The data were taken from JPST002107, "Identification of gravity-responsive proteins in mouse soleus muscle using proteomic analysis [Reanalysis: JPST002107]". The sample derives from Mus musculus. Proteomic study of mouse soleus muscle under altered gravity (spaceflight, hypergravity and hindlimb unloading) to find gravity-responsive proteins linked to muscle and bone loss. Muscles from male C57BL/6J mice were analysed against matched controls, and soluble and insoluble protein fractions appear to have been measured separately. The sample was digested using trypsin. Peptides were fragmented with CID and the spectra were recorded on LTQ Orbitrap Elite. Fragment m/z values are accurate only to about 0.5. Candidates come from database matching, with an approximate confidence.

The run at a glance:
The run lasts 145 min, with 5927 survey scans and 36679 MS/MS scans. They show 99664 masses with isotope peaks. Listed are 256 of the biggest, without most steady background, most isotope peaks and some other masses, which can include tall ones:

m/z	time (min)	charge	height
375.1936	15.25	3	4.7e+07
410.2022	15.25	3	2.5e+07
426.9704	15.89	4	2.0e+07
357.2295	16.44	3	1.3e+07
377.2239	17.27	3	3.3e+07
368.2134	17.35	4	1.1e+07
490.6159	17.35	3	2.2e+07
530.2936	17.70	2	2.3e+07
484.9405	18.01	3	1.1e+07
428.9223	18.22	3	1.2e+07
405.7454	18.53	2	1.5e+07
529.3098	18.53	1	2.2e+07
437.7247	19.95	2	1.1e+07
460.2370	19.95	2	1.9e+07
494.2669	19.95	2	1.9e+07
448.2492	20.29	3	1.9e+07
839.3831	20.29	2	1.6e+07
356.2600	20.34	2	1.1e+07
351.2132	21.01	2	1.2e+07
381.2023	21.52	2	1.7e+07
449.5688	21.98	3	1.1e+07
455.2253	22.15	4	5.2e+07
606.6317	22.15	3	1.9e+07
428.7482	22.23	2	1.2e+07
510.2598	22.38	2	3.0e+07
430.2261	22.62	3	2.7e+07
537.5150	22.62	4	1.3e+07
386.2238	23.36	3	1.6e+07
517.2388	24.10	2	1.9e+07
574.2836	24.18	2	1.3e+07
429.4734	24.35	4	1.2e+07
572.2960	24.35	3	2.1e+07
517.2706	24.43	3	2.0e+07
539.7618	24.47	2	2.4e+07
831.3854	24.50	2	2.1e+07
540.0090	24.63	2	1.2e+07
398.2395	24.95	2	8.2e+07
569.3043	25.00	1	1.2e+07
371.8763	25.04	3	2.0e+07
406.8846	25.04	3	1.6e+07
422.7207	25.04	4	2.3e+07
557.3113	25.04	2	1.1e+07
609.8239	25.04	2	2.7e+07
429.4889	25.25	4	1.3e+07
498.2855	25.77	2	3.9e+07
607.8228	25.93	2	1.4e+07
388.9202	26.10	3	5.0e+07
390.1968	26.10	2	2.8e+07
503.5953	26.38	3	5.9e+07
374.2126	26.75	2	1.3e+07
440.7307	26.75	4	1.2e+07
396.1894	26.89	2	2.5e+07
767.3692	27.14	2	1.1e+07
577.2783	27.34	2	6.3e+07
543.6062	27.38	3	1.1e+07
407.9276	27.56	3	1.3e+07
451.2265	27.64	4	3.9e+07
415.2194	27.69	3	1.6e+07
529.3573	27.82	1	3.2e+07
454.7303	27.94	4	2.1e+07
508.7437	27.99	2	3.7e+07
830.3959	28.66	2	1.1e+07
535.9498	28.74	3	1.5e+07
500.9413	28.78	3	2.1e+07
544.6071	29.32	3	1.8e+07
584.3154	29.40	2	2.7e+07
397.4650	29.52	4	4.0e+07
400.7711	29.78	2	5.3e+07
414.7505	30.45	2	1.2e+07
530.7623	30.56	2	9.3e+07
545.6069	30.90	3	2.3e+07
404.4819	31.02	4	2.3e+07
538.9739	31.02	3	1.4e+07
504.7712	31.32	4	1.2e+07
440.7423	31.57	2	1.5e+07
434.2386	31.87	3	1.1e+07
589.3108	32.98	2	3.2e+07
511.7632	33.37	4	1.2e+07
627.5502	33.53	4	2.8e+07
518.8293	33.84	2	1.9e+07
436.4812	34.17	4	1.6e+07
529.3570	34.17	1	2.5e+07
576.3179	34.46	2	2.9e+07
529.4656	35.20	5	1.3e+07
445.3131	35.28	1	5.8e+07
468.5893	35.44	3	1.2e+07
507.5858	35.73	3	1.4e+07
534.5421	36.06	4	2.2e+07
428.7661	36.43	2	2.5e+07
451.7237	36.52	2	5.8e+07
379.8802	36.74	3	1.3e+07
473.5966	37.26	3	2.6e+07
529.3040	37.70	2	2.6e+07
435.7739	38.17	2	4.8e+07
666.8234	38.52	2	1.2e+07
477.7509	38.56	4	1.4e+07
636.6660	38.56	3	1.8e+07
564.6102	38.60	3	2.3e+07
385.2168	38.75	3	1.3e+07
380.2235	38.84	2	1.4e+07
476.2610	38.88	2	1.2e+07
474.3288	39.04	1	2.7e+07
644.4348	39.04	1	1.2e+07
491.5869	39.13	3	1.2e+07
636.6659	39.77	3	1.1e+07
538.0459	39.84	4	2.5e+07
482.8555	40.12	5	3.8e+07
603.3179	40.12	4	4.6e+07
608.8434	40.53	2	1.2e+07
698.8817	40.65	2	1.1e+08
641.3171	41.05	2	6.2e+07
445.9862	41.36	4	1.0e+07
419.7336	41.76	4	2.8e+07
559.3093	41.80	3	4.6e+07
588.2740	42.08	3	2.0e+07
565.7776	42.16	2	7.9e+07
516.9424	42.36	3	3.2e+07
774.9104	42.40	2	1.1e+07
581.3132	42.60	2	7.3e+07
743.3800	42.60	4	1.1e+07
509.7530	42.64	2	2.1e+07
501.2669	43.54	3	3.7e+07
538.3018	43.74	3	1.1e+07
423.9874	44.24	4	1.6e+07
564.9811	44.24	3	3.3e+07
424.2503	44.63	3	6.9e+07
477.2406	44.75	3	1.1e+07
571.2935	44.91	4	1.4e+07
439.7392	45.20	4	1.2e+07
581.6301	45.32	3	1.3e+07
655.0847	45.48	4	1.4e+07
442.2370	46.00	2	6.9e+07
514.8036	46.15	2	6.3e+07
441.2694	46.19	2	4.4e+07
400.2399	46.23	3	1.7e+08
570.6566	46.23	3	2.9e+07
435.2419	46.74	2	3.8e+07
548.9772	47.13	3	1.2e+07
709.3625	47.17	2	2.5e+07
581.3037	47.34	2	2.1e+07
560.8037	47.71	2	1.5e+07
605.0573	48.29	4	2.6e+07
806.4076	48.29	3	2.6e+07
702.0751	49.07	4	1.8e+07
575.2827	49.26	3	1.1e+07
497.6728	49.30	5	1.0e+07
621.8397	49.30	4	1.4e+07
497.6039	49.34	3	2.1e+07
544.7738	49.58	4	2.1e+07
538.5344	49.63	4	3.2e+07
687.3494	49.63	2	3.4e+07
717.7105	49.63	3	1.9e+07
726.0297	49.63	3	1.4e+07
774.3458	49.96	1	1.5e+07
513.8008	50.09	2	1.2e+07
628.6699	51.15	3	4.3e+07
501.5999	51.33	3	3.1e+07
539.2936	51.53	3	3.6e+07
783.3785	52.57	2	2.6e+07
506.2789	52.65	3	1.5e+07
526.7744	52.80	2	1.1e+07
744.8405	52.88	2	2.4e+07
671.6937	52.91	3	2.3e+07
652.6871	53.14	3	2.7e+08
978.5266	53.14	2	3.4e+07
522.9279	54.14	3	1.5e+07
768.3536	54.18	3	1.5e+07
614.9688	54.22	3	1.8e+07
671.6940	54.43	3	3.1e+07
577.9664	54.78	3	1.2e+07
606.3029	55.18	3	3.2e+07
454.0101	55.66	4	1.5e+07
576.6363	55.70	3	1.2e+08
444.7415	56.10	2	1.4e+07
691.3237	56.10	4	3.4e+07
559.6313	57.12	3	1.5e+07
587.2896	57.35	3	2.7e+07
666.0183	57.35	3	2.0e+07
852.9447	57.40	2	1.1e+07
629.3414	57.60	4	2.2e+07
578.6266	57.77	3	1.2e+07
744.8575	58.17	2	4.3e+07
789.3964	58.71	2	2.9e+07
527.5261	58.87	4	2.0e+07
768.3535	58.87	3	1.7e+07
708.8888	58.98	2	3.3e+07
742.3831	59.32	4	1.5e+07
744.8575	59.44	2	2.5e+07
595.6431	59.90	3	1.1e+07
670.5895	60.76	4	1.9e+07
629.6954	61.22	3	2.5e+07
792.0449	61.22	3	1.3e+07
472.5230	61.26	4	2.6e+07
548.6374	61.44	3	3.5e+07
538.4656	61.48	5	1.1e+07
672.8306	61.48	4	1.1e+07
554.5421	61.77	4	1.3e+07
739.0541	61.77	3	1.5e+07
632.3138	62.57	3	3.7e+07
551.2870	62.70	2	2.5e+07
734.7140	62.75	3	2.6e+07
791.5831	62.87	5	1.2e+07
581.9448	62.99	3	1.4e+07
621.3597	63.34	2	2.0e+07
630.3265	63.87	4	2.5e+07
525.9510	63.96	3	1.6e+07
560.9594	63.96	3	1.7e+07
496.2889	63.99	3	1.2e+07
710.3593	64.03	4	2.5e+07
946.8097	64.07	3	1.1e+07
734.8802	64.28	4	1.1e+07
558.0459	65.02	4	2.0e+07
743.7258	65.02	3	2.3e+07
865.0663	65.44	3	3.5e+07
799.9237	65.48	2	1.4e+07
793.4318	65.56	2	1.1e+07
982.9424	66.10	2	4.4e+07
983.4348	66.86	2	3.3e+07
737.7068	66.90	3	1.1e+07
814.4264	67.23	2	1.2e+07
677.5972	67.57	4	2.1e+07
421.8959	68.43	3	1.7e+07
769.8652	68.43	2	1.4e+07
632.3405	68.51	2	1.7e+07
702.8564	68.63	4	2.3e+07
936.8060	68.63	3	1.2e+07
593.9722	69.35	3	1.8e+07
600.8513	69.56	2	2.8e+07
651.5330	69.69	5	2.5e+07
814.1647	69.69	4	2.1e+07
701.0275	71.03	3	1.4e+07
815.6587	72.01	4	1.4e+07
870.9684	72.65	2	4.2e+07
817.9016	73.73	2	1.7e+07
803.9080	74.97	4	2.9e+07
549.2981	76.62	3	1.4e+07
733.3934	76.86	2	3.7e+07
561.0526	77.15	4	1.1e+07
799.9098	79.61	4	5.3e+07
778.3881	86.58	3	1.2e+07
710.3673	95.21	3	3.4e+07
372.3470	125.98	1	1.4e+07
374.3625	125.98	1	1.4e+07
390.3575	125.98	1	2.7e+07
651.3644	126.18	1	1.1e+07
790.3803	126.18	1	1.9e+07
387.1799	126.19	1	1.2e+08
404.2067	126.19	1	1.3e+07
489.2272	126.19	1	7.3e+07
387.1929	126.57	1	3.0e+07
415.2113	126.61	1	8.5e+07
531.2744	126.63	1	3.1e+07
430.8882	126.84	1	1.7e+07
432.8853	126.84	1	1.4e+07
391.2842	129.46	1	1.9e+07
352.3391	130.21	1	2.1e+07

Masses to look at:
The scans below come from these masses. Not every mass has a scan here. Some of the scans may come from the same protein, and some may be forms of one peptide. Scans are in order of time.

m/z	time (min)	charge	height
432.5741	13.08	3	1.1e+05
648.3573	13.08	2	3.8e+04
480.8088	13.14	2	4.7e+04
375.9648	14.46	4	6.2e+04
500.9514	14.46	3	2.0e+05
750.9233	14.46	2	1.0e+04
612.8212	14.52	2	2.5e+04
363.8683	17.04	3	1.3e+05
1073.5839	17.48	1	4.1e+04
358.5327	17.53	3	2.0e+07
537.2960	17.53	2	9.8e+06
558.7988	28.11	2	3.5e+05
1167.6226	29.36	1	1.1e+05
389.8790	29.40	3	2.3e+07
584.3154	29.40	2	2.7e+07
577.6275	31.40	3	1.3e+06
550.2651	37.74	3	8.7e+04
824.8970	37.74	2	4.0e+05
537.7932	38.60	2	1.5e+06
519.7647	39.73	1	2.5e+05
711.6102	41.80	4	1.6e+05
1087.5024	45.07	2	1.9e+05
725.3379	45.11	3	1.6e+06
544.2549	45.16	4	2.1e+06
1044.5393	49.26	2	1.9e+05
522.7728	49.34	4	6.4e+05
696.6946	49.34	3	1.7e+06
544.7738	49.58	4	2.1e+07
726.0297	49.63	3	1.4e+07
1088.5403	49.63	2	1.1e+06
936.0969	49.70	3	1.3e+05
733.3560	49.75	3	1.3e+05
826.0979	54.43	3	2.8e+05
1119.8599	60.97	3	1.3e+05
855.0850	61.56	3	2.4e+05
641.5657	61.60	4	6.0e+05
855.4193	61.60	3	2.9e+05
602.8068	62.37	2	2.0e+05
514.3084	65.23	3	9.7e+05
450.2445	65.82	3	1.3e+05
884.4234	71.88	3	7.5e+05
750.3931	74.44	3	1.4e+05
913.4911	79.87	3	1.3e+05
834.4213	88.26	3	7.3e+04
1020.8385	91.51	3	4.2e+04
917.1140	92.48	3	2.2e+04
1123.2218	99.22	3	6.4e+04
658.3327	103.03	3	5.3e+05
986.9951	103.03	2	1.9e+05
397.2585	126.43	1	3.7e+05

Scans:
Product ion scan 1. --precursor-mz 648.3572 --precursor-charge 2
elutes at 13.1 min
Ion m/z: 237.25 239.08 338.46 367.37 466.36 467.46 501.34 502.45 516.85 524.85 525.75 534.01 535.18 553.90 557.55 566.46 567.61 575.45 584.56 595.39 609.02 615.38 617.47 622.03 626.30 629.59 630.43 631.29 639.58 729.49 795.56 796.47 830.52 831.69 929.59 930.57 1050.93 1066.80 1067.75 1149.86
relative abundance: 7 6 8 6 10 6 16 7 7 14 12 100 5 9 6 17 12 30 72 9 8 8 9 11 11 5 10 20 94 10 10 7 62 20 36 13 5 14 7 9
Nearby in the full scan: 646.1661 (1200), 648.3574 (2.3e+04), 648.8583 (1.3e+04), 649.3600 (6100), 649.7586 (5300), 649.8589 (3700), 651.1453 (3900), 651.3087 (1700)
Fragment ions:
- b3, 367.37
- b4, 466.36
- y5, 501.34
- y5 isotope, 502.45
- y10-H2O++, 524.85
- y10++, 534.01
- b11++ or y11-H2O++, 575.45
- y11++, 584.56
- y6, 615.38
- precursor-H2O++, 639.58
- y7, 729.49
- b7, 795.56
- y8, 830.52
- y8 isotope, 831.69
- y9, 929.59
- y9 isotope, 930.57
- y10, 1066.80
- y10 isotope, 1067.75
Potential peptides:
  KTHVTNNPGTVK: 0.99
Protein: PDZ and LIM domain 5 (Pdlim5, Q9CRA2)

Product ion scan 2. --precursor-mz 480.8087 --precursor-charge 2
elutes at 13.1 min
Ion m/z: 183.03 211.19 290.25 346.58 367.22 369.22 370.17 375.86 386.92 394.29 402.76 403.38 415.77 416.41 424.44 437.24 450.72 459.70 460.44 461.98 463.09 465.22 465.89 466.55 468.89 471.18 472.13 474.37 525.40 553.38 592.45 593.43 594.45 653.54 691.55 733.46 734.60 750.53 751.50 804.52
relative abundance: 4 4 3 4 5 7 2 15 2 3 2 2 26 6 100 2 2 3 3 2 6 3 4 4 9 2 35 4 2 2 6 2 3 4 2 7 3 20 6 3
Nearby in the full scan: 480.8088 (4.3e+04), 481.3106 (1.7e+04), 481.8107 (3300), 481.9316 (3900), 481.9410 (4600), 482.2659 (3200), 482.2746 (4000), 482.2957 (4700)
Fragment ions:
- b2, 211.19
- b3-H2O, 290.25
- y3, 369.22
- y3 isotope, 370.17
- y6++, 375.86
- y7++, 424.44
- precursor-H2O++, 472.13
- b5, 592.45
- b5 isotope, 593.43
- y5, 653.54
- y6-NH3, 733.46
- y6-NH3 isotope, 734.60
- y6, 750.53
- y6 isotope, 751.50
Potential peptides:
  IPPKRPPR: 0.99
Protein: PDZ and LIM domain 5 (Pdlim5, Q9CRA2)

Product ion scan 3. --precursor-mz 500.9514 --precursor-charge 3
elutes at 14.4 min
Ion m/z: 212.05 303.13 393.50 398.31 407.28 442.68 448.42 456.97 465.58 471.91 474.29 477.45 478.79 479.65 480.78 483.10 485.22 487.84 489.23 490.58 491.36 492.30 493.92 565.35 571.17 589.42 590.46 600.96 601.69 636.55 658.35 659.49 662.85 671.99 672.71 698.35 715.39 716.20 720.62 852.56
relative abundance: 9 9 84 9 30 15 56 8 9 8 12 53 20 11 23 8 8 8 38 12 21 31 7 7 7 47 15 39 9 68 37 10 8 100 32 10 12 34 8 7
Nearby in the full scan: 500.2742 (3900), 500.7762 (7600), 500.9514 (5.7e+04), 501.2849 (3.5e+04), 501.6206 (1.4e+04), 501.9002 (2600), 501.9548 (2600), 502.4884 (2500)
Fragment ions:
- b3-H2O, 212.05
- y7++, 393.50
- b9-H2O++, 398.31
- b9++, 407.28
- b10++, 456.97
- y14+++, 477.45
- y4-NH3, 485.22
- b11-H2O++, 491.36
- y10++, 565.35
- y5-H2O, 571.17
- y5, 589.42
- y5 isotope, 590.46
- y11++, 600.96
- y12++, 636.55
- y13-H2O++, 662.85
- y13++, 671.99
- b8-H2O, 698.35
- y14++, 715.39
Potential peptides:
  ASAAAKSEPVSVQKK: 0.99
Protein: PDZ and LIM domain 5 (Pdlim5, Q9CRA2)

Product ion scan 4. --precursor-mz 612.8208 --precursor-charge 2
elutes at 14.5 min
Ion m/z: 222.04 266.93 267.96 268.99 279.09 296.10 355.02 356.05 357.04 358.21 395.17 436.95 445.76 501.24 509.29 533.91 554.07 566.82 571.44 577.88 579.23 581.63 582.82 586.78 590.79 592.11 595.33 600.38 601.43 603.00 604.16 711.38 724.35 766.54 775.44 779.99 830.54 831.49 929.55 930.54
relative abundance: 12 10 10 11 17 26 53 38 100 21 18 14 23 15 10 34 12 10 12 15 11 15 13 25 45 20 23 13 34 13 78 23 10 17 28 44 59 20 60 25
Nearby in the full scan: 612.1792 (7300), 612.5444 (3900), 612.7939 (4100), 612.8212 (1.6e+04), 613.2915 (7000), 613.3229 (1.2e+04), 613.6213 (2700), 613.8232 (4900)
Fragment ions:
- b2, 296.10
- b3, 395.17
- y5, 501.24
- y10++, 533.91
- precursor-H2O++, 604.16
- y7-H2O, 711.38
- b6, 724.35
- y8, 830.54
- y8 isotope, 831.49
- y9, 929.55
- y9 isotope, 930.54
Potential peptides:
  (+57.02)-THVTNNPGTVK: 0.30
  TH(+57.02)VTNNPGTVK: 0.05
The fragments leave the site open.
Protein: PDZ and LIM domain 5 (Pdlim5, Q9CRA2), if the peptide is right

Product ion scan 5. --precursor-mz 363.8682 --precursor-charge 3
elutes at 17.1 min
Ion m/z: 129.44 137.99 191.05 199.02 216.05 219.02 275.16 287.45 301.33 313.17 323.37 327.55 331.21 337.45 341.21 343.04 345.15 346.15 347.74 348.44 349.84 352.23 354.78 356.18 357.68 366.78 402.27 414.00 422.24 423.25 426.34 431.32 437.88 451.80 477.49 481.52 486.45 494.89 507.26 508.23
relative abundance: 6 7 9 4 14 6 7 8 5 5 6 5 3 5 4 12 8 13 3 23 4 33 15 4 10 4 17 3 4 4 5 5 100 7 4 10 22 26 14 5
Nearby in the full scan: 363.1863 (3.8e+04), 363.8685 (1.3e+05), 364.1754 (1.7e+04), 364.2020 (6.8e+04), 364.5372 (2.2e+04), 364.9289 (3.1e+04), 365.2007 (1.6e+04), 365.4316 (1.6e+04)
Fragment ions:
- b2, 216.05
- y2, 275.16
- b4, 402.27
- y7++, 437.88
- y8++, 481.52
Potential peptides:
  QSVSNLE(+57.02)KK: 0.35
  QSVSNLEK(+57.02)K: 0.05
The fragments leave the site open.
Protein: Myosin-9 (Myh9, Q8VDD5), if the peptide is right

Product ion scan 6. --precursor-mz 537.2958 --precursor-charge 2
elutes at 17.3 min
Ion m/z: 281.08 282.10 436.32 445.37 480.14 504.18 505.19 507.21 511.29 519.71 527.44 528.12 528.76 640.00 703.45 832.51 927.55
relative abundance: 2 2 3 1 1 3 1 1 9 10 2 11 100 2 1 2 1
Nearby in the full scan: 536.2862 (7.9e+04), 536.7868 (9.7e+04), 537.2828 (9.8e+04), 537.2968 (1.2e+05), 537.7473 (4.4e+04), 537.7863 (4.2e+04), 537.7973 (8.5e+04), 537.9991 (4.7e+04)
Fragment ions:
- precursor-H2O++, 528.76
- y7, 832.51
Potential peptides:
  QLEEEVKAK: 0.99
Protein: Myosin-2 (Myh2, G3UW82) (or a close relative)

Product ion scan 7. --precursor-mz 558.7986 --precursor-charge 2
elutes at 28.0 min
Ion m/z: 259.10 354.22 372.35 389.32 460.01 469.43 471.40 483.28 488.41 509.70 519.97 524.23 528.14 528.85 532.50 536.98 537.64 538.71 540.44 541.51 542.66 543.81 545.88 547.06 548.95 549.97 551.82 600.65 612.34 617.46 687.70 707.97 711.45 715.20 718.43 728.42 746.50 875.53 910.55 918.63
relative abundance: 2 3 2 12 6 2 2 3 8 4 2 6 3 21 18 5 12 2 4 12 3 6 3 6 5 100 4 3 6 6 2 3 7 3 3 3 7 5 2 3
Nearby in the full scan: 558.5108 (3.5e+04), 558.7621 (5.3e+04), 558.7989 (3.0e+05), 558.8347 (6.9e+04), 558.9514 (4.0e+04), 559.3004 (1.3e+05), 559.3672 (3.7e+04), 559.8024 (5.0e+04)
Fragment ions:
- b3-NH3, 354.22
- y3-NH3, 372.35
- y3, 389.32
- y4-NH3, 471.40
- b4-NH3, 483.28
- y4, 488.41
- precursor-H2O++, 549.97
- b5-NH3, 612.34
- y5, 617.46
- b6-NH3, 711.45
- b6, 728.42
- y6, 746.50
- y7, 875.53
Potential peptides:
  QLEEEVK(+43.01)AK: 0.50
  QLEEEVKAK(+43.01): 0.35
The fragments leave the site open.
Protein: Myosin-2 (Myh2, G3UW82) (or a close relative)

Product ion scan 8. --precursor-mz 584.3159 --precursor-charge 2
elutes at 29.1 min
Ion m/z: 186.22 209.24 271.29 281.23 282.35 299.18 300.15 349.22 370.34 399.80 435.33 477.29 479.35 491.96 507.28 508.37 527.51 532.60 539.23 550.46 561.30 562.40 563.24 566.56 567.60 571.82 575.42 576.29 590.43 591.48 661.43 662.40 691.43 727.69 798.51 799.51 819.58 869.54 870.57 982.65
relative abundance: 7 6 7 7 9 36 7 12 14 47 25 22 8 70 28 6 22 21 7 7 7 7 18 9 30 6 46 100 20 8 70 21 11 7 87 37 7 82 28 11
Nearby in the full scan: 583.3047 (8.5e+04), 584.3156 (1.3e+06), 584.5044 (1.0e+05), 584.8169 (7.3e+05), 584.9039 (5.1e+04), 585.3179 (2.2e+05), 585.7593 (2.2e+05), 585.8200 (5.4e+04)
Fragment ions:
- b2, 186.22
- a3, 271.29
- b3-H2O, 281.23
- b3-NH3, 282.35
- b3, 299.18
- y3, 349.22
- b4, 370.34
- y7++, 399.80
- y8++, 435.33
- y4, 477.29
- a5, 479.35
- y9++, 491.96
- b5, 507.28
- b5 isotope, 508.37
- y10++, 527.51
- a6, 550.46
- b6-NH3, 561.30
- precursor-H2O++, 575.42
- precursor-NH3++, 576.29
- y5, 590.43
- y5 isotope, 591.48
- y6, 661.43
- y6 isotope, 662.40
- b7, 691.43
- y7, 798.51
- y7 isotope, 799.51
- b8, 819.58
- y8, 869.54
- y8 isotope, 870.57
- y9, 982.65
Potential peptides:
  NALAHALQSSR: 0.99
Protein: Myosin-2 (Myh2, G3UW82) (or a close relative)

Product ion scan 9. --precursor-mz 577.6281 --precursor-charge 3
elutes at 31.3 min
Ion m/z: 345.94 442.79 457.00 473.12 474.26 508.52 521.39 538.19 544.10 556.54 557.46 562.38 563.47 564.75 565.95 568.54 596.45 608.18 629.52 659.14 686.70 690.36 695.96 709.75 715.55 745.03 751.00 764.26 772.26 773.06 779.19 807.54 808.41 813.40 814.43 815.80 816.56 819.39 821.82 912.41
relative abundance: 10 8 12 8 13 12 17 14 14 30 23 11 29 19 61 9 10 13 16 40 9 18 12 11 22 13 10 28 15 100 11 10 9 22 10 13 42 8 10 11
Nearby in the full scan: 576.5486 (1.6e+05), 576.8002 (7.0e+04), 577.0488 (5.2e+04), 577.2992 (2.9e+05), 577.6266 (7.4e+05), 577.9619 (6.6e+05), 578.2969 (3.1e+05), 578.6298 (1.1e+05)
Fragment ions:
- b8++, 457.00
- y3, 474.26
- b9++, 521.39
- b10++, 564.75
- b11++, 629.52
- y5, 690.36
- b13++, 779.19
- b7, 813.40
- b7 isotope, 814.43
- y13++, 816.56
- y6, 819.39
- b8, 912.41
Potential peptides:
  VRELEGEVESEQK(+43.01)R: 0.90
Protein: Myosin-2 (Myh2, G3UW82)

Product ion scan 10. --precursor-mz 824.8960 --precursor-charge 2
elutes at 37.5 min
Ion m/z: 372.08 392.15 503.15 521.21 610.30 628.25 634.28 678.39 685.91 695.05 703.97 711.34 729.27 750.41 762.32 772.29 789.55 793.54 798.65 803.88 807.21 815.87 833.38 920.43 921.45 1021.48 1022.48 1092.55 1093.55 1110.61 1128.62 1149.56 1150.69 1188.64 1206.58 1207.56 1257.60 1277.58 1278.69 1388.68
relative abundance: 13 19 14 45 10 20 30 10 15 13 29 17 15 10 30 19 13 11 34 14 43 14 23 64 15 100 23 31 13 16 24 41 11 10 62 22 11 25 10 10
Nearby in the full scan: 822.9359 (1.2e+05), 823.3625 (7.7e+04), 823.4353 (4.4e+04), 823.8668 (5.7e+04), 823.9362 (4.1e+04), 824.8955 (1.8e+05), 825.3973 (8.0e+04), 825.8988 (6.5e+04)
Fragment ions:
- b3, 372.08
- y3, 392.15
- y4-H2O, 503.15
- y4, 521.21
- b7-H2O, 610.30
- b7, 628.25
- y5, 634.28
- y14++, 703.97
- b8-H2O, 711.34
- b8, 729.27
- y6, 762.32
- precursor-H2O++, 815.87
- y7, 833.38
- y8, 920.43
- y8 isotope, 921.45
- y9, 1021.48
- y9 isotope, 1022.48
- y10, 1092.55
- y10 isotope, 1093.55
- b12-H2O, 1110.61
- b12, 1128.62
- y11, 1149.56
- y11 isotope, 1150.69
- y12, 1206.58
- y12 isotope, 1207.56
- b13, 1257.60
- y13, 1277.58
- y13 isotope, 1278.69
- b14, 1388.68
Potential peptides:
  LEEAGGATSAQIEMNK: 0.99
Protein: Myosin-2 (Myh2, G3UW82) (or a close relative)

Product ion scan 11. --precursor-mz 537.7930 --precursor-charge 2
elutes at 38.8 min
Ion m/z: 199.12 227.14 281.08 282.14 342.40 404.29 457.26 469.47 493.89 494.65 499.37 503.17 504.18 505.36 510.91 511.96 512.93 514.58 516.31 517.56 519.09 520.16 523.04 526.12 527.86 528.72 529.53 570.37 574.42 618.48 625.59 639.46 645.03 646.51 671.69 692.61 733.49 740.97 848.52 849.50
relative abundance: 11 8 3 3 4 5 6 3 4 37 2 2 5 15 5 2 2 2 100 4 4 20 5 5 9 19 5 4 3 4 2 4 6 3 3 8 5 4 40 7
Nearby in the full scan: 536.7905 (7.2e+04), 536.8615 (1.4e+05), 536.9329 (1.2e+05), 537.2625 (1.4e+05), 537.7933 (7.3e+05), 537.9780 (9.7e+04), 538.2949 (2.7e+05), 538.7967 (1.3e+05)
Fragment ions:
- a2, 199.12
- b2, 227.14
- b3, 342.40
- y3, 404.29
- b4, 457.26
- y4, 505.36
- precursor-H2O++, 528.72
- b5, 570.37
- y5, 618.48
- y6, 733.49
- y7, 848.52
- y7 isotope, 849.50
Potential peptides:
  LIN(+0.98)DLTTQR: 0.99
Protein: Myosin-2 (Myh2, G3UW82)

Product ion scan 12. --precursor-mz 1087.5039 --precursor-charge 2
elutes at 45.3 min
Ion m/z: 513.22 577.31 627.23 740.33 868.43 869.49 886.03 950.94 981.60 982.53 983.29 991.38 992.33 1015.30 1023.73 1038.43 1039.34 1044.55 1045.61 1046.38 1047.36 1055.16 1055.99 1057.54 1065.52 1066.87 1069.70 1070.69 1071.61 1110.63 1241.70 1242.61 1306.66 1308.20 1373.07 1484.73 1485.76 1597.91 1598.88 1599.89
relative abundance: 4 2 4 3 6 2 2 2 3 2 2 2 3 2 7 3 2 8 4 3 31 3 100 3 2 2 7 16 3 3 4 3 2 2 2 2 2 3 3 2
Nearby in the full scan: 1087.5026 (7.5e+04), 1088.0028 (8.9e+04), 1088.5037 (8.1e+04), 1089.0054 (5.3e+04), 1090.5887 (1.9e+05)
Fragment ions:
- y4, 513.22
- b5, 577.31
- y5, 627.23
- y6, 740.33
- y7, 868.43
- y7 isotope, 869.49
- y8, 981.60
- y17++, 1023.73
- b9-NH3, 1047.36
- y9, 1110.63
- y10, 1241.70
- y10 isotope, 1242.61
- b11, 1306.66
- y13, 1597.91
- y13 isotope, 1598.88
Potential peptides:
  KM(+15.99)EGDLNEMEIQLNHSNR: 0.99
Protein: Myosin-2 (Myh2, G3UW82) (or a close relative)

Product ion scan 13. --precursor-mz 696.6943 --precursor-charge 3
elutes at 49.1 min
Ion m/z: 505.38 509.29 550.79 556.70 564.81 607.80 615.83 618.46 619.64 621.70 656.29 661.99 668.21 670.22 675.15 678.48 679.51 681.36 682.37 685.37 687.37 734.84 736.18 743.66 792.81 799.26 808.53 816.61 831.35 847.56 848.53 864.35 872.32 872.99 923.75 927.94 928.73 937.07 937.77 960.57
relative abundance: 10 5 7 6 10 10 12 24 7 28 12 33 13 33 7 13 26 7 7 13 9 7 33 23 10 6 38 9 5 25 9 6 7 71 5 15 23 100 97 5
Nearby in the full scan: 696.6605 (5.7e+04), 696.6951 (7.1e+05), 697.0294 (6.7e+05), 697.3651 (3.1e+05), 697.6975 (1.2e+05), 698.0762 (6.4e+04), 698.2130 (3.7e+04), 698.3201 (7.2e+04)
Fragment ions:
- y4, 505.38
- b9++, 564.81
- y10++, 615.83
- y5, 618.46
- y5 isotope, 619.64
- b10++, 621.70
- b11++, 678.48
- y11++, 679.51
- b12++, 736.18
- y12++, 743.66
- b13++, 792.81
- y7, 847.56
- y7 isotope, 848.53
- y15++, 937.07
- y8, 960.57
Potential peptides:
  SKEEEQQRLINDLTTQR: 0.99
Protein: Myosin-2 (Myh2, G3UW82)

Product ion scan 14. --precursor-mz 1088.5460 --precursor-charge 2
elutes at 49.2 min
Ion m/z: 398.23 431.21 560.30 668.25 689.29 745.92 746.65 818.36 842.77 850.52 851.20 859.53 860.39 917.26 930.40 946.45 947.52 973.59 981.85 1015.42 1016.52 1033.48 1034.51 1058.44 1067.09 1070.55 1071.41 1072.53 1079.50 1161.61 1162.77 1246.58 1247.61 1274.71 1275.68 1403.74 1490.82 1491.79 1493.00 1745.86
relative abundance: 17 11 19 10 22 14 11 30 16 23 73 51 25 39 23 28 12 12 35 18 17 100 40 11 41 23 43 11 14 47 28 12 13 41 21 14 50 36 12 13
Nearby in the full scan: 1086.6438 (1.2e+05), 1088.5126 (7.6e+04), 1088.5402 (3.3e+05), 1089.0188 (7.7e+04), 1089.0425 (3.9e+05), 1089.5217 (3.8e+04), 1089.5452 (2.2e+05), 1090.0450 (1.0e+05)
Fragment ions:
- y3, 431.21
- y4, 560.30
- b6-H2O, 668.25
- y5, 689.29
- y12++, 745.92
- y6, 818.36
- y14-H2O++, 850.52
- y14++, 859.53
- y15++, 917.26
- y7, 946.45
- y7 isotope, 947.52
- y16++, 981.85
- b9, 1015.42
- y8, 1033.48
- y8 isotope, 1034.51
- precursor-H2O++, 1079.50
- y9, 1161.61
- y9 isotope, 1162.77
- y10, 1274.71
- y10 isotope, 1275.68
- y11, 1403.74
- y12, 1490.82
- y12 isotope, 1491.79
- b15, 1745.86
Potential peptides:
  TLEDQVSELKSKEEEQQR: 0.99
Protein: Myosin-2 (Myh2, G3UW82) (or a close relative)

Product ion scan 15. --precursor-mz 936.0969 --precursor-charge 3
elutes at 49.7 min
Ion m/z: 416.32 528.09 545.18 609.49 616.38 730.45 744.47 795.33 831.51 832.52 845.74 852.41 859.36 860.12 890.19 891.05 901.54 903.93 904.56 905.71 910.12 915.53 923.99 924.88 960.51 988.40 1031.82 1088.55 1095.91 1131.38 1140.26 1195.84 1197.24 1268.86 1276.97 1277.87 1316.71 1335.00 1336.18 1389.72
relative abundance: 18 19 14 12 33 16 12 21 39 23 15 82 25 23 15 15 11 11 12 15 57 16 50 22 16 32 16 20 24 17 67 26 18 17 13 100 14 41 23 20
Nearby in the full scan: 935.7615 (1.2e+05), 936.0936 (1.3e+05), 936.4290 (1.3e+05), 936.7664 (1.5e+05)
Fragment ions:
- y3, 416.32
- b4, 528.09
- y4 or y9++, 545.18
- y10++, 609.49
- y5, 616.38
- y6, 744.47
- b12++, 795.33
- y7, 831.51
- y7 isotope, 832.52
- y20+++, 852.41
- b14++, 923.99
- y8, 960.51
- b15++, 988.40
- b16++, 1031.82
- y9, 1088.55
- b17++, 1095.91
- y18++, 1140.26
- b19++, 1195.84
- y20++, 1277.87
- b21++, 1316.71
- y21++, 1335.00
Potential peptides:
  HDC(+57.02)DLLREQ(+0.98)YEEEQESKAELQR: 0.60
  HDC(+57.02)DLLREQYEEEQ(+0.98)ESKAELQR: 0.15
The fragments leave the site open.
Protein: Myosin-2 (Myh2, G3UW82), if the peptide is right

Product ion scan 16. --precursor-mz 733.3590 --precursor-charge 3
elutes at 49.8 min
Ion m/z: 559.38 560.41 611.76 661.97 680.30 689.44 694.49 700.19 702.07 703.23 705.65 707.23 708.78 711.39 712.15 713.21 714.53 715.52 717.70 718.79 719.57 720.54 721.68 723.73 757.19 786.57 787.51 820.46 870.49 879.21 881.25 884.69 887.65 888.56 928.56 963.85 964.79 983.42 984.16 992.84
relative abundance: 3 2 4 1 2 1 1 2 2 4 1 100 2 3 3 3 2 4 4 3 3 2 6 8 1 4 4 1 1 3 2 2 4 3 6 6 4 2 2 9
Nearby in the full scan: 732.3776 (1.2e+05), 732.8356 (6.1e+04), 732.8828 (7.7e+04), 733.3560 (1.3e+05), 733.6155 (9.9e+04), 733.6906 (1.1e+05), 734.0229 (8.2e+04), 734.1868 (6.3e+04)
Fragment ions:
- y16++, 992.84
Potential peptides:
  TLEDQVSELKSKEEEQQR with a sodium ion in place of a proton (+21.982 Da) (unlocalised): 0.40
Protein: Myosin-2 (Myh2, G3UW82) (or a close relative), if the peptide is right

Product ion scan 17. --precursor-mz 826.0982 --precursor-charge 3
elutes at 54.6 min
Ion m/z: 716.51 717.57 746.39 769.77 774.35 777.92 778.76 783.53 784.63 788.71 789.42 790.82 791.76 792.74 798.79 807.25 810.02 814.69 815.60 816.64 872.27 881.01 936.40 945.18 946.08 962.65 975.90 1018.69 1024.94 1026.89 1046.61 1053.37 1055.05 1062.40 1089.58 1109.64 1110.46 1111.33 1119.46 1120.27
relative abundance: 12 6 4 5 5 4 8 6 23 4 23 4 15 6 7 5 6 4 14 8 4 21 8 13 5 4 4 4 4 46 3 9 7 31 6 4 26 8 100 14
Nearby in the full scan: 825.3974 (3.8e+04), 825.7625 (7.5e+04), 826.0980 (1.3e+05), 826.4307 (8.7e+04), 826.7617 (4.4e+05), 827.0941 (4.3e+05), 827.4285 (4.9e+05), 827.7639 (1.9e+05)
Fragment ions:
- y19++, 1026.89
- y20++, 1062.40
- b12, 1089.58
Potential peptides:
  AHGSAGHSGTLLQAILEVVETETR: 0.90
Protein: 24-hydroxycholesterol 7-alpha-hydroxylase (Cyp39a1, Q9JKJ9)

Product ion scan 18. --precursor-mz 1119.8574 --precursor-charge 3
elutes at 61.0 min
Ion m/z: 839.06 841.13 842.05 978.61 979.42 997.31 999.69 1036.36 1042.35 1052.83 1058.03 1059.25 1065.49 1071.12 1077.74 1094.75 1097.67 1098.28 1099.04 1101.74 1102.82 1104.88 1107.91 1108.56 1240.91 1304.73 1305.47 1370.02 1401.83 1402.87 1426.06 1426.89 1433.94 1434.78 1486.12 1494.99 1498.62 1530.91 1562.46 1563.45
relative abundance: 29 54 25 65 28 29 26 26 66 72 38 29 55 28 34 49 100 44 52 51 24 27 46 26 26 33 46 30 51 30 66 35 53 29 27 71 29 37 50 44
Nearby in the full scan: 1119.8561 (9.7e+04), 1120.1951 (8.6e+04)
Fragment ions:
- b15++, 839.06
- y16++, 1036.36
- y8, 1042.35
- b19++, 1094.75
- y17++, 1104.88
- b22++, 1304.73
- b13, 1401.83
- b13 isotope, 1402.87
- y23++, 1426.06
- b24++, 1433.94
- y24-NH3++ or y24-H2O++, 1486.12
- y24++, 1494.99
- b25++, 1498.62
Potential peptides:
  NALAHALQSSRHDC(+57.02)DLLREQYEEEQ(+0.98)ESK: 0.20
  NALAHALQSSRHDC(+57.02)DLLREQYEEEQESK picked at isotope +1: 0.10
Protein: Myosin-2 (Myh2, G3UW82), if the peptide is right

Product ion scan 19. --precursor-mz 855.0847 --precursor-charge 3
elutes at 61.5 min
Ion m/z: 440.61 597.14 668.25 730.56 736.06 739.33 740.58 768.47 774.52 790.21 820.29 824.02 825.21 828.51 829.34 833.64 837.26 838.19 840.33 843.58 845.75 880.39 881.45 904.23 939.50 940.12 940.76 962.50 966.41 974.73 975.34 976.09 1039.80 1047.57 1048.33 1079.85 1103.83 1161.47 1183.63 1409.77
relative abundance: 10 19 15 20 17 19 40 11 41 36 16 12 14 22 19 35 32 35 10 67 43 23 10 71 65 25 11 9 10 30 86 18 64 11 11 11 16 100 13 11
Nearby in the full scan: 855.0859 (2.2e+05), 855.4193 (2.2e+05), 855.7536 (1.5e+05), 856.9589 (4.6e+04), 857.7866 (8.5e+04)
Fragment ions:
- b5-H2O or y15-H2O+++, 597.14
- b6-H2O, 668.25
- y19+++, 736.06
- b7-H2O, 739.33
- y12++, 740.58
- y20+++, 774.52
- y13++, 790.21
- a8, 828.51
- b15-H2O++, 833.64
- y7, 880.39
- y7 isotope, 881.45
- y15++, 904.23
- y16++, 939.50
- y17++, 975.34
- y18++, 1039.80
- y19++, 1103.83
- y20++, 1161.47
Potential peptides:
  EIDQEAAVEVSQLRDPQHDLDR: 0.90
Protein: Cytochrome b-c1 complex subunit Rieske, mitochondrial (Uqcrfs1, Q9CR68)

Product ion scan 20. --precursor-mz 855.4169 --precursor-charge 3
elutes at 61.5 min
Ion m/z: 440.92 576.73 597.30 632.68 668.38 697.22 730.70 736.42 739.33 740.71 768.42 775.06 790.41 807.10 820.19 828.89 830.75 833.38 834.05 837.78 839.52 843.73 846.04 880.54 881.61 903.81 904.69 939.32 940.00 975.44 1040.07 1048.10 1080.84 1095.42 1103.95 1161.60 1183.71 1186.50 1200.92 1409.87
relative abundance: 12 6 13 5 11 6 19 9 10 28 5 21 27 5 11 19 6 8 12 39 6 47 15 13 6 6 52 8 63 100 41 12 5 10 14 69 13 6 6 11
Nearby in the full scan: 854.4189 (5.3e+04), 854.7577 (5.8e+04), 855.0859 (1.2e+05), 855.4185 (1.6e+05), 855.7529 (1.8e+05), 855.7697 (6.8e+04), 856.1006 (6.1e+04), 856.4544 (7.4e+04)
Against scan 19, this peptide measures about 1.00 Da heavier. Shared peaks include that scan's y12++, y13++, y15++, y17++, y18++, y19++, y19+++ and y20++.
Fragment ions:
- y7++, 440.92
- b5-H2O, 597.30
- y10++, 632.68
- b6-H2O, 668.38
- y11++, 697.22
- y19-H2O+++ or y19-NH3+++, 730.70
- y19+++, 736.42
- b7-H2O, 739.33
- y12++, 740.71
- y20+++, 775.06
- y13++, 790.41
- b15-H2O++, 834.05
- b8-NH3, 839.52
- y14-H2O++, 846.04
- y7, 880.54
- y7 isotope, 881.61
- y15++, 904.69
- y16++, 940.00
- y17++, 975.44
- y18++, 1040.07
- y19++, 1103.95
- y20++, 1161.60
- b21-H2O++, 1186.50
Potential peptides:
  EIDQEAAVEVSQ(+0.98)LRDPQHDLDR: 0.65
  EIDQEAAVEVSQLRDPQ(+0.98)HDLDR: 0.10
  EIDQEAAVEVSQLR(+0.98)DPQHDLDR: 0.10
The fragments leave the site open.
Protein: Cytochrome b-c1 complex subunit Rieske, mitochondrial (Uqcrfs1, Q9CR68)

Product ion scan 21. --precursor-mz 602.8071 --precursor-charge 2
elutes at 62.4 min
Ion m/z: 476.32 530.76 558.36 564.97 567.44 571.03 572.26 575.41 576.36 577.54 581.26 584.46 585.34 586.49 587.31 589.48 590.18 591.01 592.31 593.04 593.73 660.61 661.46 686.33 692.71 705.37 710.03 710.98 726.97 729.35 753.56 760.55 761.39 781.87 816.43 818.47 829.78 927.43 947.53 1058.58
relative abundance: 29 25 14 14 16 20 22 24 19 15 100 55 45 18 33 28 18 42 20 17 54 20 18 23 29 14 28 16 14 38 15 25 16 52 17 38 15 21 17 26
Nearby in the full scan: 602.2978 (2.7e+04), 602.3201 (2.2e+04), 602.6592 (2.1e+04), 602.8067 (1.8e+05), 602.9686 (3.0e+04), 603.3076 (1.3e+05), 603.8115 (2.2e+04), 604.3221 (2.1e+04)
Fragment ions:
- y4, 476.32
- y5-NH3, 558.36
- y5, 575.41
- precursor-H2O++, 593.73
- b6, 729.35
- b7, 816.43
- y7, 818.47
- b8-H2O, 927.43
- y8, 947.53
- b9, 1058.58
Potential peptides:
  (+43.01)-TLEDQVSELK: 0.85
Protein: Myosin-2 (Myh2, G3UW82) (or a close relative)

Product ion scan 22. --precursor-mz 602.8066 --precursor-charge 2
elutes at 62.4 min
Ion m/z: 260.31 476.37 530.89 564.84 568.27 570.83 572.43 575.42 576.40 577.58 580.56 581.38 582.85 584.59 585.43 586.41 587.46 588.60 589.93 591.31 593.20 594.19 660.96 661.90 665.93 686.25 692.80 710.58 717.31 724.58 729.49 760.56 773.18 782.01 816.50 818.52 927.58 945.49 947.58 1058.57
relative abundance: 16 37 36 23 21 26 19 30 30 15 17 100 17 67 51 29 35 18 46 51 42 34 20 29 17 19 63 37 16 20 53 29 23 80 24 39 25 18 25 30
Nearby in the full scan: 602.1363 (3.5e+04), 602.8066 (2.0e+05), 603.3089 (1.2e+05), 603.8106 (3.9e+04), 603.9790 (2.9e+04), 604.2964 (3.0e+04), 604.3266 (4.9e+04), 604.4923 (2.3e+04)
Same precursor as scan 21 and at about the same time. The peaks in common include scan 21's b6, b7, b9, y4, y5, y7 and y8.
Fragment ions:
- y2, 260.31
- y4, 476.37
- y9++, 530.89
- y5, 575.42
- b6, 729.49
- b7, 816.50
- y7, 818.52
- b8-H2O, 927.58
- b8, 945.49
- y8, 947.58
- b9, 1058.57
Potential peptides:
  (+43.01)-TLEDQVSELK: 0.85
Protein: Myosin-2 (Myh2, G3UW82) (or a close relative)

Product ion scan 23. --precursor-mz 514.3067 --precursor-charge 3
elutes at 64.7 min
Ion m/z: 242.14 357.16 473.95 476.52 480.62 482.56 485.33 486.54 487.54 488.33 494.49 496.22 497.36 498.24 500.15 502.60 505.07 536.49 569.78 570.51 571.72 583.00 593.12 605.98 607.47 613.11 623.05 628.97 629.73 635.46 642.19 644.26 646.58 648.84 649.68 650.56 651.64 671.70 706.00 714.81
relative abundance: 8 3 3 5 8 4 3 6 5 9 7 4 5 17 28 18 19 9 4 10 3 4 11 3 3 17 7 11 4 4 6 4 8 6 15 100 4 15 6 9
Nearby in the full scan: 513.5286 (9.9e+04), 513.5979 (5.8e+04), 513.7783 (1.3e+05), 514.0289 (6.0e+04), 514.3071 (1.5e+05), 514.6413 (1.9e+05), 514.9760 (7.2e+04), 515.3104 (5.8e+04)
Fragment ions:
- b2, 242.14
- b3, 357.16
- y4, 488.33
- y9++, 536.49
- y10++, 593.12
- y11++, 650.56
- y12++, 714.81
Potential peptides:
  LQDLVDKLQAK(+43.01)VK: 0.45
  LQDLVDKLQAKVK(+43.01): 0.25
  LQDLVDK(+43.01)LQAKVK: 0.15
The fragments leave the site open.
Protein: Myosin-2 (Myh2, G3UW82) (or a close relative)

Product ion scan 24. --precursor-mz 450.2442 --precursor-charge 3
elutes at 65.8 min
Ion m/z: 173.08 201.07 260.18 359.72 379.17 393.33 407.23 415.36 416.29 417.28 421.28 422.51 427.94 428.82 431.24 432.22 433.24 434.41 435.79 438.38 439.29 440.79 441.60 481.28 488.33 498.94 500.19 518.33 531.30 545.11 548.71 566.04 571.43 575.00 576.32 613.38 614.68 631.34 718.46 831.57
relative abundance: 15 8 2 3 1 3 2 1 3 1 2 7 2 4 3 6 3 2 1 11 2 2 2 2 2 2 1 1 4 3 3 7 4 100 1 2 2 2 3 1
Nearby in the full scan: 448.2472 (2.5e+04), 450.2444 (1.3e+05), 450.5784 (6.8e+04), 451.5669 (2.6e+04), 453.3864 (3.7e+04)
Fragment ions:
- y4+++, 173.08
Potential peptides:
  MKELESDIAK(+57.02)K: 0.20
  FIQELSGSSPKR: 0.20
Protein: Centrosomal protein of 290 kDa (Cep290, Q6A078), if the peptide is right

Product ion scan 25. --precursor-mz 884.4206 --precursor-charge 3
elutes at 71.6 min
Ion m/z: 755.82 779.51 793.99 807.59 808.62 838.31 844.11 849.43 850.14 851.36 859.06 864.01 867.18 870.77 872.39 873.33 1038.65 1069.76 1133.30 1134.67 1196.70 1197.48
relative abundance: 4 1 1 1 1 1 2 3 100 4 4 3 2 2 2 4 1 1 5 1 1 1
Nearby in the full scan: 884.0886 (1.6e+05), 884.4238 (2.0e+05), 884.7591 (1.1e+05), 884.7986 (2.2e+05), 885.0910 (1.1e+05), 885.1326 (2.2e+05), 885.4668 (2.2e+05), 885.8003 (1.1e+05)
Fragment ions: no assignments
Potential peptides: unidentified

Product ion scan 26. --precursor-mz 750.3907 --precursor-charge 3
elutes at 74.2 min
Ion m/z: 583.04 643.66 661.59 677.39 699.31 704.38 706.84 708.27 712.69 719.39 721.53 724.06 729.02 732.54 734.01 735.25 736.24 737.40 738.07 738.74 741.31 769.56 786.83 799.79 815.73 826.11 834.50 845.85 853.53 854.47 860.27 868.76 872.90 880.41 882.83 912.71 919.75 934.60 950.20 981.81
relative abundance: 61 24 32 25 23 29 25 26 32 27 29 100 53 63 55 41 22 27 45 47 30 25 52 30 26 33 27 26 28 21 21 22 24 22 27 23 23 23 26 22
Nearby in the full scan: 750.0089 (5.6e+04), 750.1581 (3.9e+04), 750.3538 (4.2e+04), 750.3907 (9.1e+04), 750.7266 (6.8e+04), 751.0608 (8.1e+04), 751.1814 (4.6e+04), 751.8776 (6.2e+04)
Fragment ions: no assignments
Potential peptides: not identified

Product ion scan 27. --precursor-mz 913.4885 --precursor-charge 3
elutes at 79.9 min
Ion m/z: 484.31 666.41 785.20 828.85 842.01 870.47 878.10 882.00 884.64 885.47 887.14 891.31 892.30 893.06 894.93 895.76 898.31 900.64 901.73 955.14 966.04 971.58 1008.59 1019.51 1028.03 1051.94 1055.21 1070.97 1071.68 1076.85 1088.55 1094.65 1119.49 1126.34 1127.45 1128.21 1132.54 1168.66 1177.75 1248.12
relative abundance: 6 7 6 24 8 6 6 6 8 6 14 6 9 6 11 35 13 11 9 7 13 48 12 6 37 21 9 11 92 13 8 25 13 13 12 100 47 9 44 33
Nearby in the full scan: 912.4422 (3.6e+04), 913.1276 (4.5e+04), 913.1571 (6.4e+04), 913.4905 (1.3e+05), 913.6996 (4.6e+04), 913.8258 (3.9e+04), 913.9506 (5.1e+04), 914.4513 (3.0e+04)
Fragment ions:
- b7-H2O, 666.41
- y15++, 828.85
- b18++, 898.31
- b19++, 955.14
- y18++, 971.58
- y19++, 1028.03
- b21++, 1055.21
- y20++, 1071.68
- y21++, 1128.21
- y22-H2O++, 1168.66
- y22++, 1177.75
Potential peptides:
  IGDVVLSIDGISAQ(+0.98)GMTHLEAQNKIK: 0.55
  IGDVVLSIDGISAQGMTHLEAQN(+0.98)KIK: 0.25
  IGDVVLSIDGISAQGMTHLEAQ(+0.98)NKIK: 0.10
The fragments leave the site open.
Protein: PDZ and LIM domain 5 (Pdlim5, Q9CRA2)

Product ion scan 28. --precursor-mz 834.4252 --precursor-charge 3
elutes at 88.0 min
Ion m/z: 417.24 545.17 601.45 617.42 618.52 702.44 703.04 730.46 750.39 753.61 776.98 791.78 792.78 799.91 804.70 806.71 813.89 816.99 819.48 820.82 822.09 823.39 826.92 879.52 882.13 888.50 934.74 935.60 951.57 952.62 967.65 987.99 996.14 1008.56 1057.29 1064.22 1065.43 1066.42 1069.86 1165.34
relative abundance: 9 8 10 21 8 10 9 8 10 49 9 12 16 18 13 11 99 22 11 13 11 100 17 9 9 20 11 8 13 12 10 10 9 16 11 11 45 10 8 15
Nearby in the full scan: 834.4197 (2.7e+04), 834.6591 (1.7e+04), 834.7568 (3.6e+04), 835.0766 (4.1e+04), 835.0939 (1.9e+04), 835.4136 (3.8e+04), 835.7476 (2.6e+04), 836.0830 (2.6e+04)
Fragment ions:
- y4, 417.24
- y11++, 601.45
- y6, 617.42
- y6 isotope, 618.52
- y13++, 702.44
- y7, 730.46
- b14++, 822.09
- y15++, 823.39
- y17++, 951.57
- y19++, 1065.43
Potential peptides:
  ENKNLQQEISDLTEQIAEGGKR picked at isotope +1: 0.30
  ENKNLQQ(+0.98)EISDLTEQIAEGGKR: 0.25
  ENKNLQ(+0.98)QEISDLTEQIAEGGKR: 0.15
  ENKN(+0.98)LQQEISDLTEQIAEGGKR: 0.10
Protein: Myosin-2 (Myh2, G3UW82) (or a close relative), if the peptide is right

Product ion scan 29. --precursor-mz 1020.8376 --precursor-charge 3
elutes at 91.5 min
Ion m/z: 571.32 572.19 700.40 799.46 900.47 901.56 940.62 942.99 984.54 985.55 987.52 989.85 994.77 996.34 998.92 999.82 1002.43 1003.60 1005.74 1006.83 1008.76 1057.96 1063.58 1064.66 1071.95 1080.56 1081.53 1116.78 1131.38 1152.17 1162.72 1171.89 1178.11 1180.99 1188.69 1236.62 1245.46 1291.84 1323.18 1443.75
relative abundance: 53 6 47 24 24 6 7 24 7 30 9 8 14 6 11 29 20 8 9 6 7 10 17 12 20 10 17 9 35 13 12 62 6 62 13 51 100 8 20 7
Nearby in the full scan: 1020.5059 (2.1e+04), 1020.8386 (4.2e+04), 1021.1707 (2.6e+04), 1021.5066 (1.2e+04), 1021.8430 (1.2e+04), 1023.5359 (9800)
Fragment ions:
- y5, 571.32
- y5 isotope, 572.19
- y6, 700.40
- y7, 799.46
- y8, 900.47
- y8 isotope, 901.56
- b17++, 942.99
- y26+++, 987.52
- b18++, 999.82
- y16++, 1002.43
- y9, 1063.58
- y9 isotope, 1064.66
- y18++, 1116.78
- b20++, 1131.38
- y19++, 1152.17
- b21++, 1180.99
- b22-H2O++, 1236.62
- b22++, 1245.46
- y11, 1291.84
- y22++, 1323.18
- b26++, 1443.75
Potential peptides:
  TASGVTQLADIYEKYQ(+0.98)DLYTVEPNNAR: 0.80
Protein: Voltage-dependent calcium channel subunit alpha-2/delta-1 (Cacna2d1, O08532), if the peptide is right

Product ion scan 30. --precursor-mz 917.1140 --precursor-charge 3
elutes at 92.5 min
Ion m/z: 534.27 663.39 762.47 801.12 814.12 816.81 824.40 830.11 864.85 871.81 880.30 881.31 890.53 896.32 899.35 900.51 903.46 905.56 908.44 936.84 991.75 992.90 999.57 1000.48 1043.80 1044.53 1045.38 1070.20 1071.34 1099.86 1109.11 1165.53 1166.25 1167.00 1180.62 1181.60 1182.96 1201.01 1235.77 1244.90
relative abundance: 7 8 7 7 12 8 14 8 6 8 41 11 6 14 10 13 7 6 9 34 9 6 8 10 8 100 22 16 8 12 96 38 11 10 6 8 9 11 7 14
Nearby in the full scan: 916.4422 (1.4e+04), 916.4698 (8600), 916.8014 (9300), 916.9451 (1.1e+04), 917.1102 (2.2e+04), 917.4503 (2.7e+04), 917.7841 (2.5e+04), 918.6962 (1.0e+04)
Fragment ions:
- b5, 534.27
- b6, 663.39
- y20+++, 801.12
- y21+++, 830.11
- y14++, 880.30
- y15++, 936.84
- y16-H2O++ or b9, 991.75
- y16++, 1000.48
- y8, 1044.53
- y8 isotope, 1045.38
- y19++, 1165.53
- y20++, 1201.01
Potential peptides:
  DFSALESQLQDTQELLQEENRQK: 0.90
Protein: Myosin-9 (Myh9, Q8VDD5)

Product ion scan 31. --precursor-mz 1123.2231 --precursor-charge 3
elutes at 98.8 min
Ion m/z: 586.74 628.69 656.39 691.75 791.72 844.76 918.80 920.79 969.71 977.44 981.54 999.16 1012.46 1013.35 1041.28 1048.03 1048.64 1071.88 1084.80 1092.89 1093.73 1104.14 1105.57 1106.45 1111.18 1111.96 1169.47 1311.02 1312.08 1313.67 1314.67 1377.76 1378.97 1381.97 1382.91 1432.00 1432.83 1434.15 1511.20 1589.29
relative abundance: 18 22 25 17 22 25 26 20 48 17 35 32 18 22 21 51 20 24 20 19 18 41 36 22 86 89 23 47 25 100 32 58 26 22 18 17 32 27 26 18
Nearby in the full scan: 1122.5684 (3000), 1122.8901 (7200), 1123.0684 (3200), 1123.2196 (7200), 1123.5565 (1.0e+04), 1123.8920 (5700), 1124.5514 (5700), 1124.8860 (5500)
Fragment ions:
- y5, 586.74
- y12++, 691.75
- y14++, 791.72
- y7, 844.76
- y24+++, 918.80
- y17++, 977.44
- y8, 981.54
- y9-H2O, 1092.89
- y20++, 1111.96
- y11, 1311.02
- y11 isotope, 1312.08
- y12, 1381.97
- y12 isotope, 1382.91
- y13, 1511.20
Potential peptides:
  QVEQEKC(+57.02)ELQAALEEAEASLEHEEGKILR picked at isotope +1: 0.70
  QVEQEKC(+57.02)ELQ(+0.98)AALEEAEASLEHEEGKILR: 0.05
  QVEQEKC(+57.02)EIQ(+0.98)AALEEAEASLEHEEGKILR: 0.05
Protein: Myosin-2 (Myh2, G3UW82) (or a close relative)

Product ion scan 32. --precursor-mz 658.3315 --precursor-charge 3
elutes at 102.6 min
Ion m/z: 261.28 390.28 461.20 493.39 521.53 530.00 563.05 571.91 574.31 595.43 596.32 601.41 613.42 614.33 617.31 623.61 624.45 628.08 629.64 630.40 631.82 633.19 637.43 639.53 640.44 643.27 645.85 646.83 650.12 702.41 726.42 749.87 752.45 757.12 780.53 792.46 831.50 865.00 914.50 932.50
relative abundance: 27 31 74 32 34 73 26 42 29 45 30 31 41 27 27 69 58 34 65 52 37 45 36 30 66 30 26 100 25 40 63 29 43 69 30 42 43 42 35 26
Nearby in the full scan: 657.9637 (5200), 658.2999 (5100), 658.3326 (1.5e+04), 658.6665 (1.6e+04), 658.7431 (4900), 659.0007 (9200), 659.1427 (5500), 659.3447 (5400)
Fragment ions:
- y3, 261.28
- y4, 390.28
- y5, 461.20
- b9++, 521.53
- b10-H2O++, 563.05
- b10++, 571.91
- y6, 574.31
- b5, 613.42
- y7, 702.41
- b6, 726.42
- b13++, 757.12
- b14++, 792.46
- y8, 831.50
- y9, 932.50
Potential peptides:
  NLQQEISDLTEQIAEGGK: 0.99
Protein: Myosin-2 (Myh2, G3UW82) (or a close relative)

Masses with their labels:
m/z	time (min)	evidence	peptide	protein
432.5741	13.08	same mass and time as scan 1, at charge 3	KTHVTNNPGTVK	Pdlim5
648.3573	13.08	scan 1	KTHVTNNPGTVK	Pdlim5
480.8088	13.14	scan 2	IPPKRPPR	Pdlim5
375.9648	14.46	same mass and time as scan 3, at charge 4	ASAAAKSEPVSVQKK	Pdlim5
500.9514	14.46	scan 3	ASAAAKSEPVSVQKK	Pdlim5
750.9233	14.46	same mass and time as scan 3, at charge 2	ASAAAKSEPVSVQKK	Pdlim5
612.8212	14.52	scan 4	(+57.02)-THVTNNPGTVK (only a guess)	Pdlim5, if the peptide is right
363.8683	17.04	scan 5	QSVSNLE(+57.02)KK (only a guess)	Myh9, if the peptide is right
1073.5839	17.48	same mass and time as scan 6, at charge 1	QLEEEVKAK	Myh2 (or a close relative)
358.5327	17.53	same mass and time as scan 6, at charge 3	QLEEEVKAK	Myh2 (or a close relative)
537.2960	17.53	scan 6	QLEEEVKAK	Myh2 (or a close relative)
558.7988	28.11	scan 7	QLEEEVK(+43.01)AK (site uncertain)	Myh2 (or a close relative)
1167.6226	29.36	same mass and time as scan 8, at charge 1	NALAHALQSSR	Myh2 (or a close relative)
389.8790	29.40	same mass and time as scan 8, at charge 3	NALAHALQSSR	Myh2 (or a close relative)
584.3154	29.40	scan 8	NALAHALQSSR	Myh2 (or a close relative)
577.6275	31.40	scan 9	VRELEGEVESEQK(+43.01)R	Myh2
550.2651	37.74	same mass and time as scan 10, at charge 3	LEEAGGATSAQIEMNK	Myh2 (or a close relative)
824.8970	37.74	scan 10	LEEAGGATSAQIEMNK	Myh2 (or a close relative)
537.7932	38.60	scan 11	LIN(+0.98)DLTTQR	Myh2
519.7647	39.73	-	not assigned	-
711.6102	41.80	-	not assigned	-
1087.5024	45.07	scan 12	KM(+15.99)EGDLNEMEIQLNHSNR	Myh2 (or a close relative)
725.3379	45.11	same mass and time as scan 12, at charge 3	KM(+15.99)EGDLNEMEIQLNHSNR	Myh2 (or a close relative)
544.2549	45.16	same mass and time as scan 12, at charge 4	KM(+15.99)EGDLNEMEIQLNHSNR	Myh2 (or a close relative)
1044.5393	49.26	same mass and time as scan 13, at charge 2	SKEEEQQRLINDLTTQR	Myh2
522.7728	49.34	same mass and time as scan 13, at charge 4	SKEEEQQRLINDLTTQR	Myh2
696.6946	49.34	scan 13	SKEEEQQRLINDLTTQR	Myh2
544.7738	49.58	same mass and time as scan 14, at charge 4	TLEDQVSELKSKEEEQQR	Myh2 (or a close relative)
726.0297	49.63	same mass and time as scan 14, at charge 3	TLEDQVSELKSKEEEQQR	Myh2 (or a close relative)
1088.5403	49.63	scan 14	TLEDQVSELKSKEEEQQR	Myh2 (or a close relative)
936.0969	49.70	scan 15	HDC(+57.02)DLLREQ(+0.98)YEEEQESKAELQR (uncertain)	Myh2, if the peptide is right
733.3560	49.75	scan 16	TLEDQVSELKSKEEEQQR with a sodium ion in place of a proton (+21.982 Da) (unlocalised) (only a guess)	Myh2 (or a close relative), if the peptide is right
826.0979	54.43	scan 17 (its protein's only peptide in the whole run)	AHGSAGHSGTLLQAILEVVETETR	Cyp39a1 (rests on one peptide)
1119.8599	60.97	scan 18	NALAHALQSSRHDC(+57.02)DLLREQYEEEQ(+0.98)ESK (only a guess)	Myh2, if the peptide is right
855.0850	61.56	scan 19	EIDQEAAVEVSQLRDPQHDLDR	Uqcrfs1
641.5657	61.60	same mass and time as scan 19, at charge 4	EIDQEAAVEVSQLRDPQHDLDR	Uqcrfs1
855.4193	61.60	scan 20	EIDQEAAVEVSQ(+0.98)LRDPQHDLDR (site uncertain)	Uqcrfs1
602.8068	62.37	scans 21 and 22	(+43.01)-TLEDQVSELK	Myh2 (or a close relative)
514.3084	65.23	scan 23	LQDLVDKLQAK(+43.01)VK (site uncertain)	Myh2 (or a close relative)
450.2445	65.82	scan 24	MKELESDIAK(+57.02)K (only a guess)	Cep290, if the peptide is right
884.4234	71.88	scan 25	not assigned	-
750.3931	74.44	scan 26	not assigned	-
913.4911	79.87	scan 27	IGDVVLSIDGISAQ(+0.98)GMTHLEAQNKIK (site uncertain)	Pdlim5
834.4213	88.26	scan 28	ENKNLQQEISDLTEQIAEGGKR picked at isotope +1 (only a guess)	Myh2 (or a close relative), if the peptide is right
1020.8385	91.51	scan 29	TASGVTQLADIYEKYQ(+0.98)DLYTVEPNNAR (uncertain)	Cacna2d1, if the peptide is right
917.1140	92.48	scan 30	DFSALESQLQDTQELLQEENRQK	Myh9
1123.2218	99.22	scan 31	QVEQEKC(+57.02)ELQAALEEAEASLEHEEGKILR picked at isotope +1 (I or L uncertain)	Myh2 (or a close relative)
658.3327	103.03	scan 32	NLQQEISDLTEQIAEGGK	Myh2 (or a close relative)
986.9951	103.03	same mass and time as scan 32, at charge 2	NLQQEISDLTEQIAEGGK	Myh2 (or a close relative)
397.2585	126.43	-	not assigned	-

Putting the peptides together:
- Scans 1, 2, 3 and 27: 4 peptides of PDZ and LIM domain 5 (Pdlim5, Q9CRA2). These scans cover residues 46-71 and 84-117 of its 214 residues. Scan 4 may belong here too.
- Scans 6, 7, 8, 9, 10, 11, 12, 13, 14, 21, 22, 23, 31 and 32: 12 peptides of Myosin-2 (Myh2, G3UW82). These scans cover residues 1157-1172, 1258-1284, 1325-1344, 1511-1528, 1539-1567, 1624-1641, 1826-1839 and 1871-1883 of its 1942 residues. 9 of the peptides could also come from a close relative. Scans 15, 16, 18 and 28 may belong here too.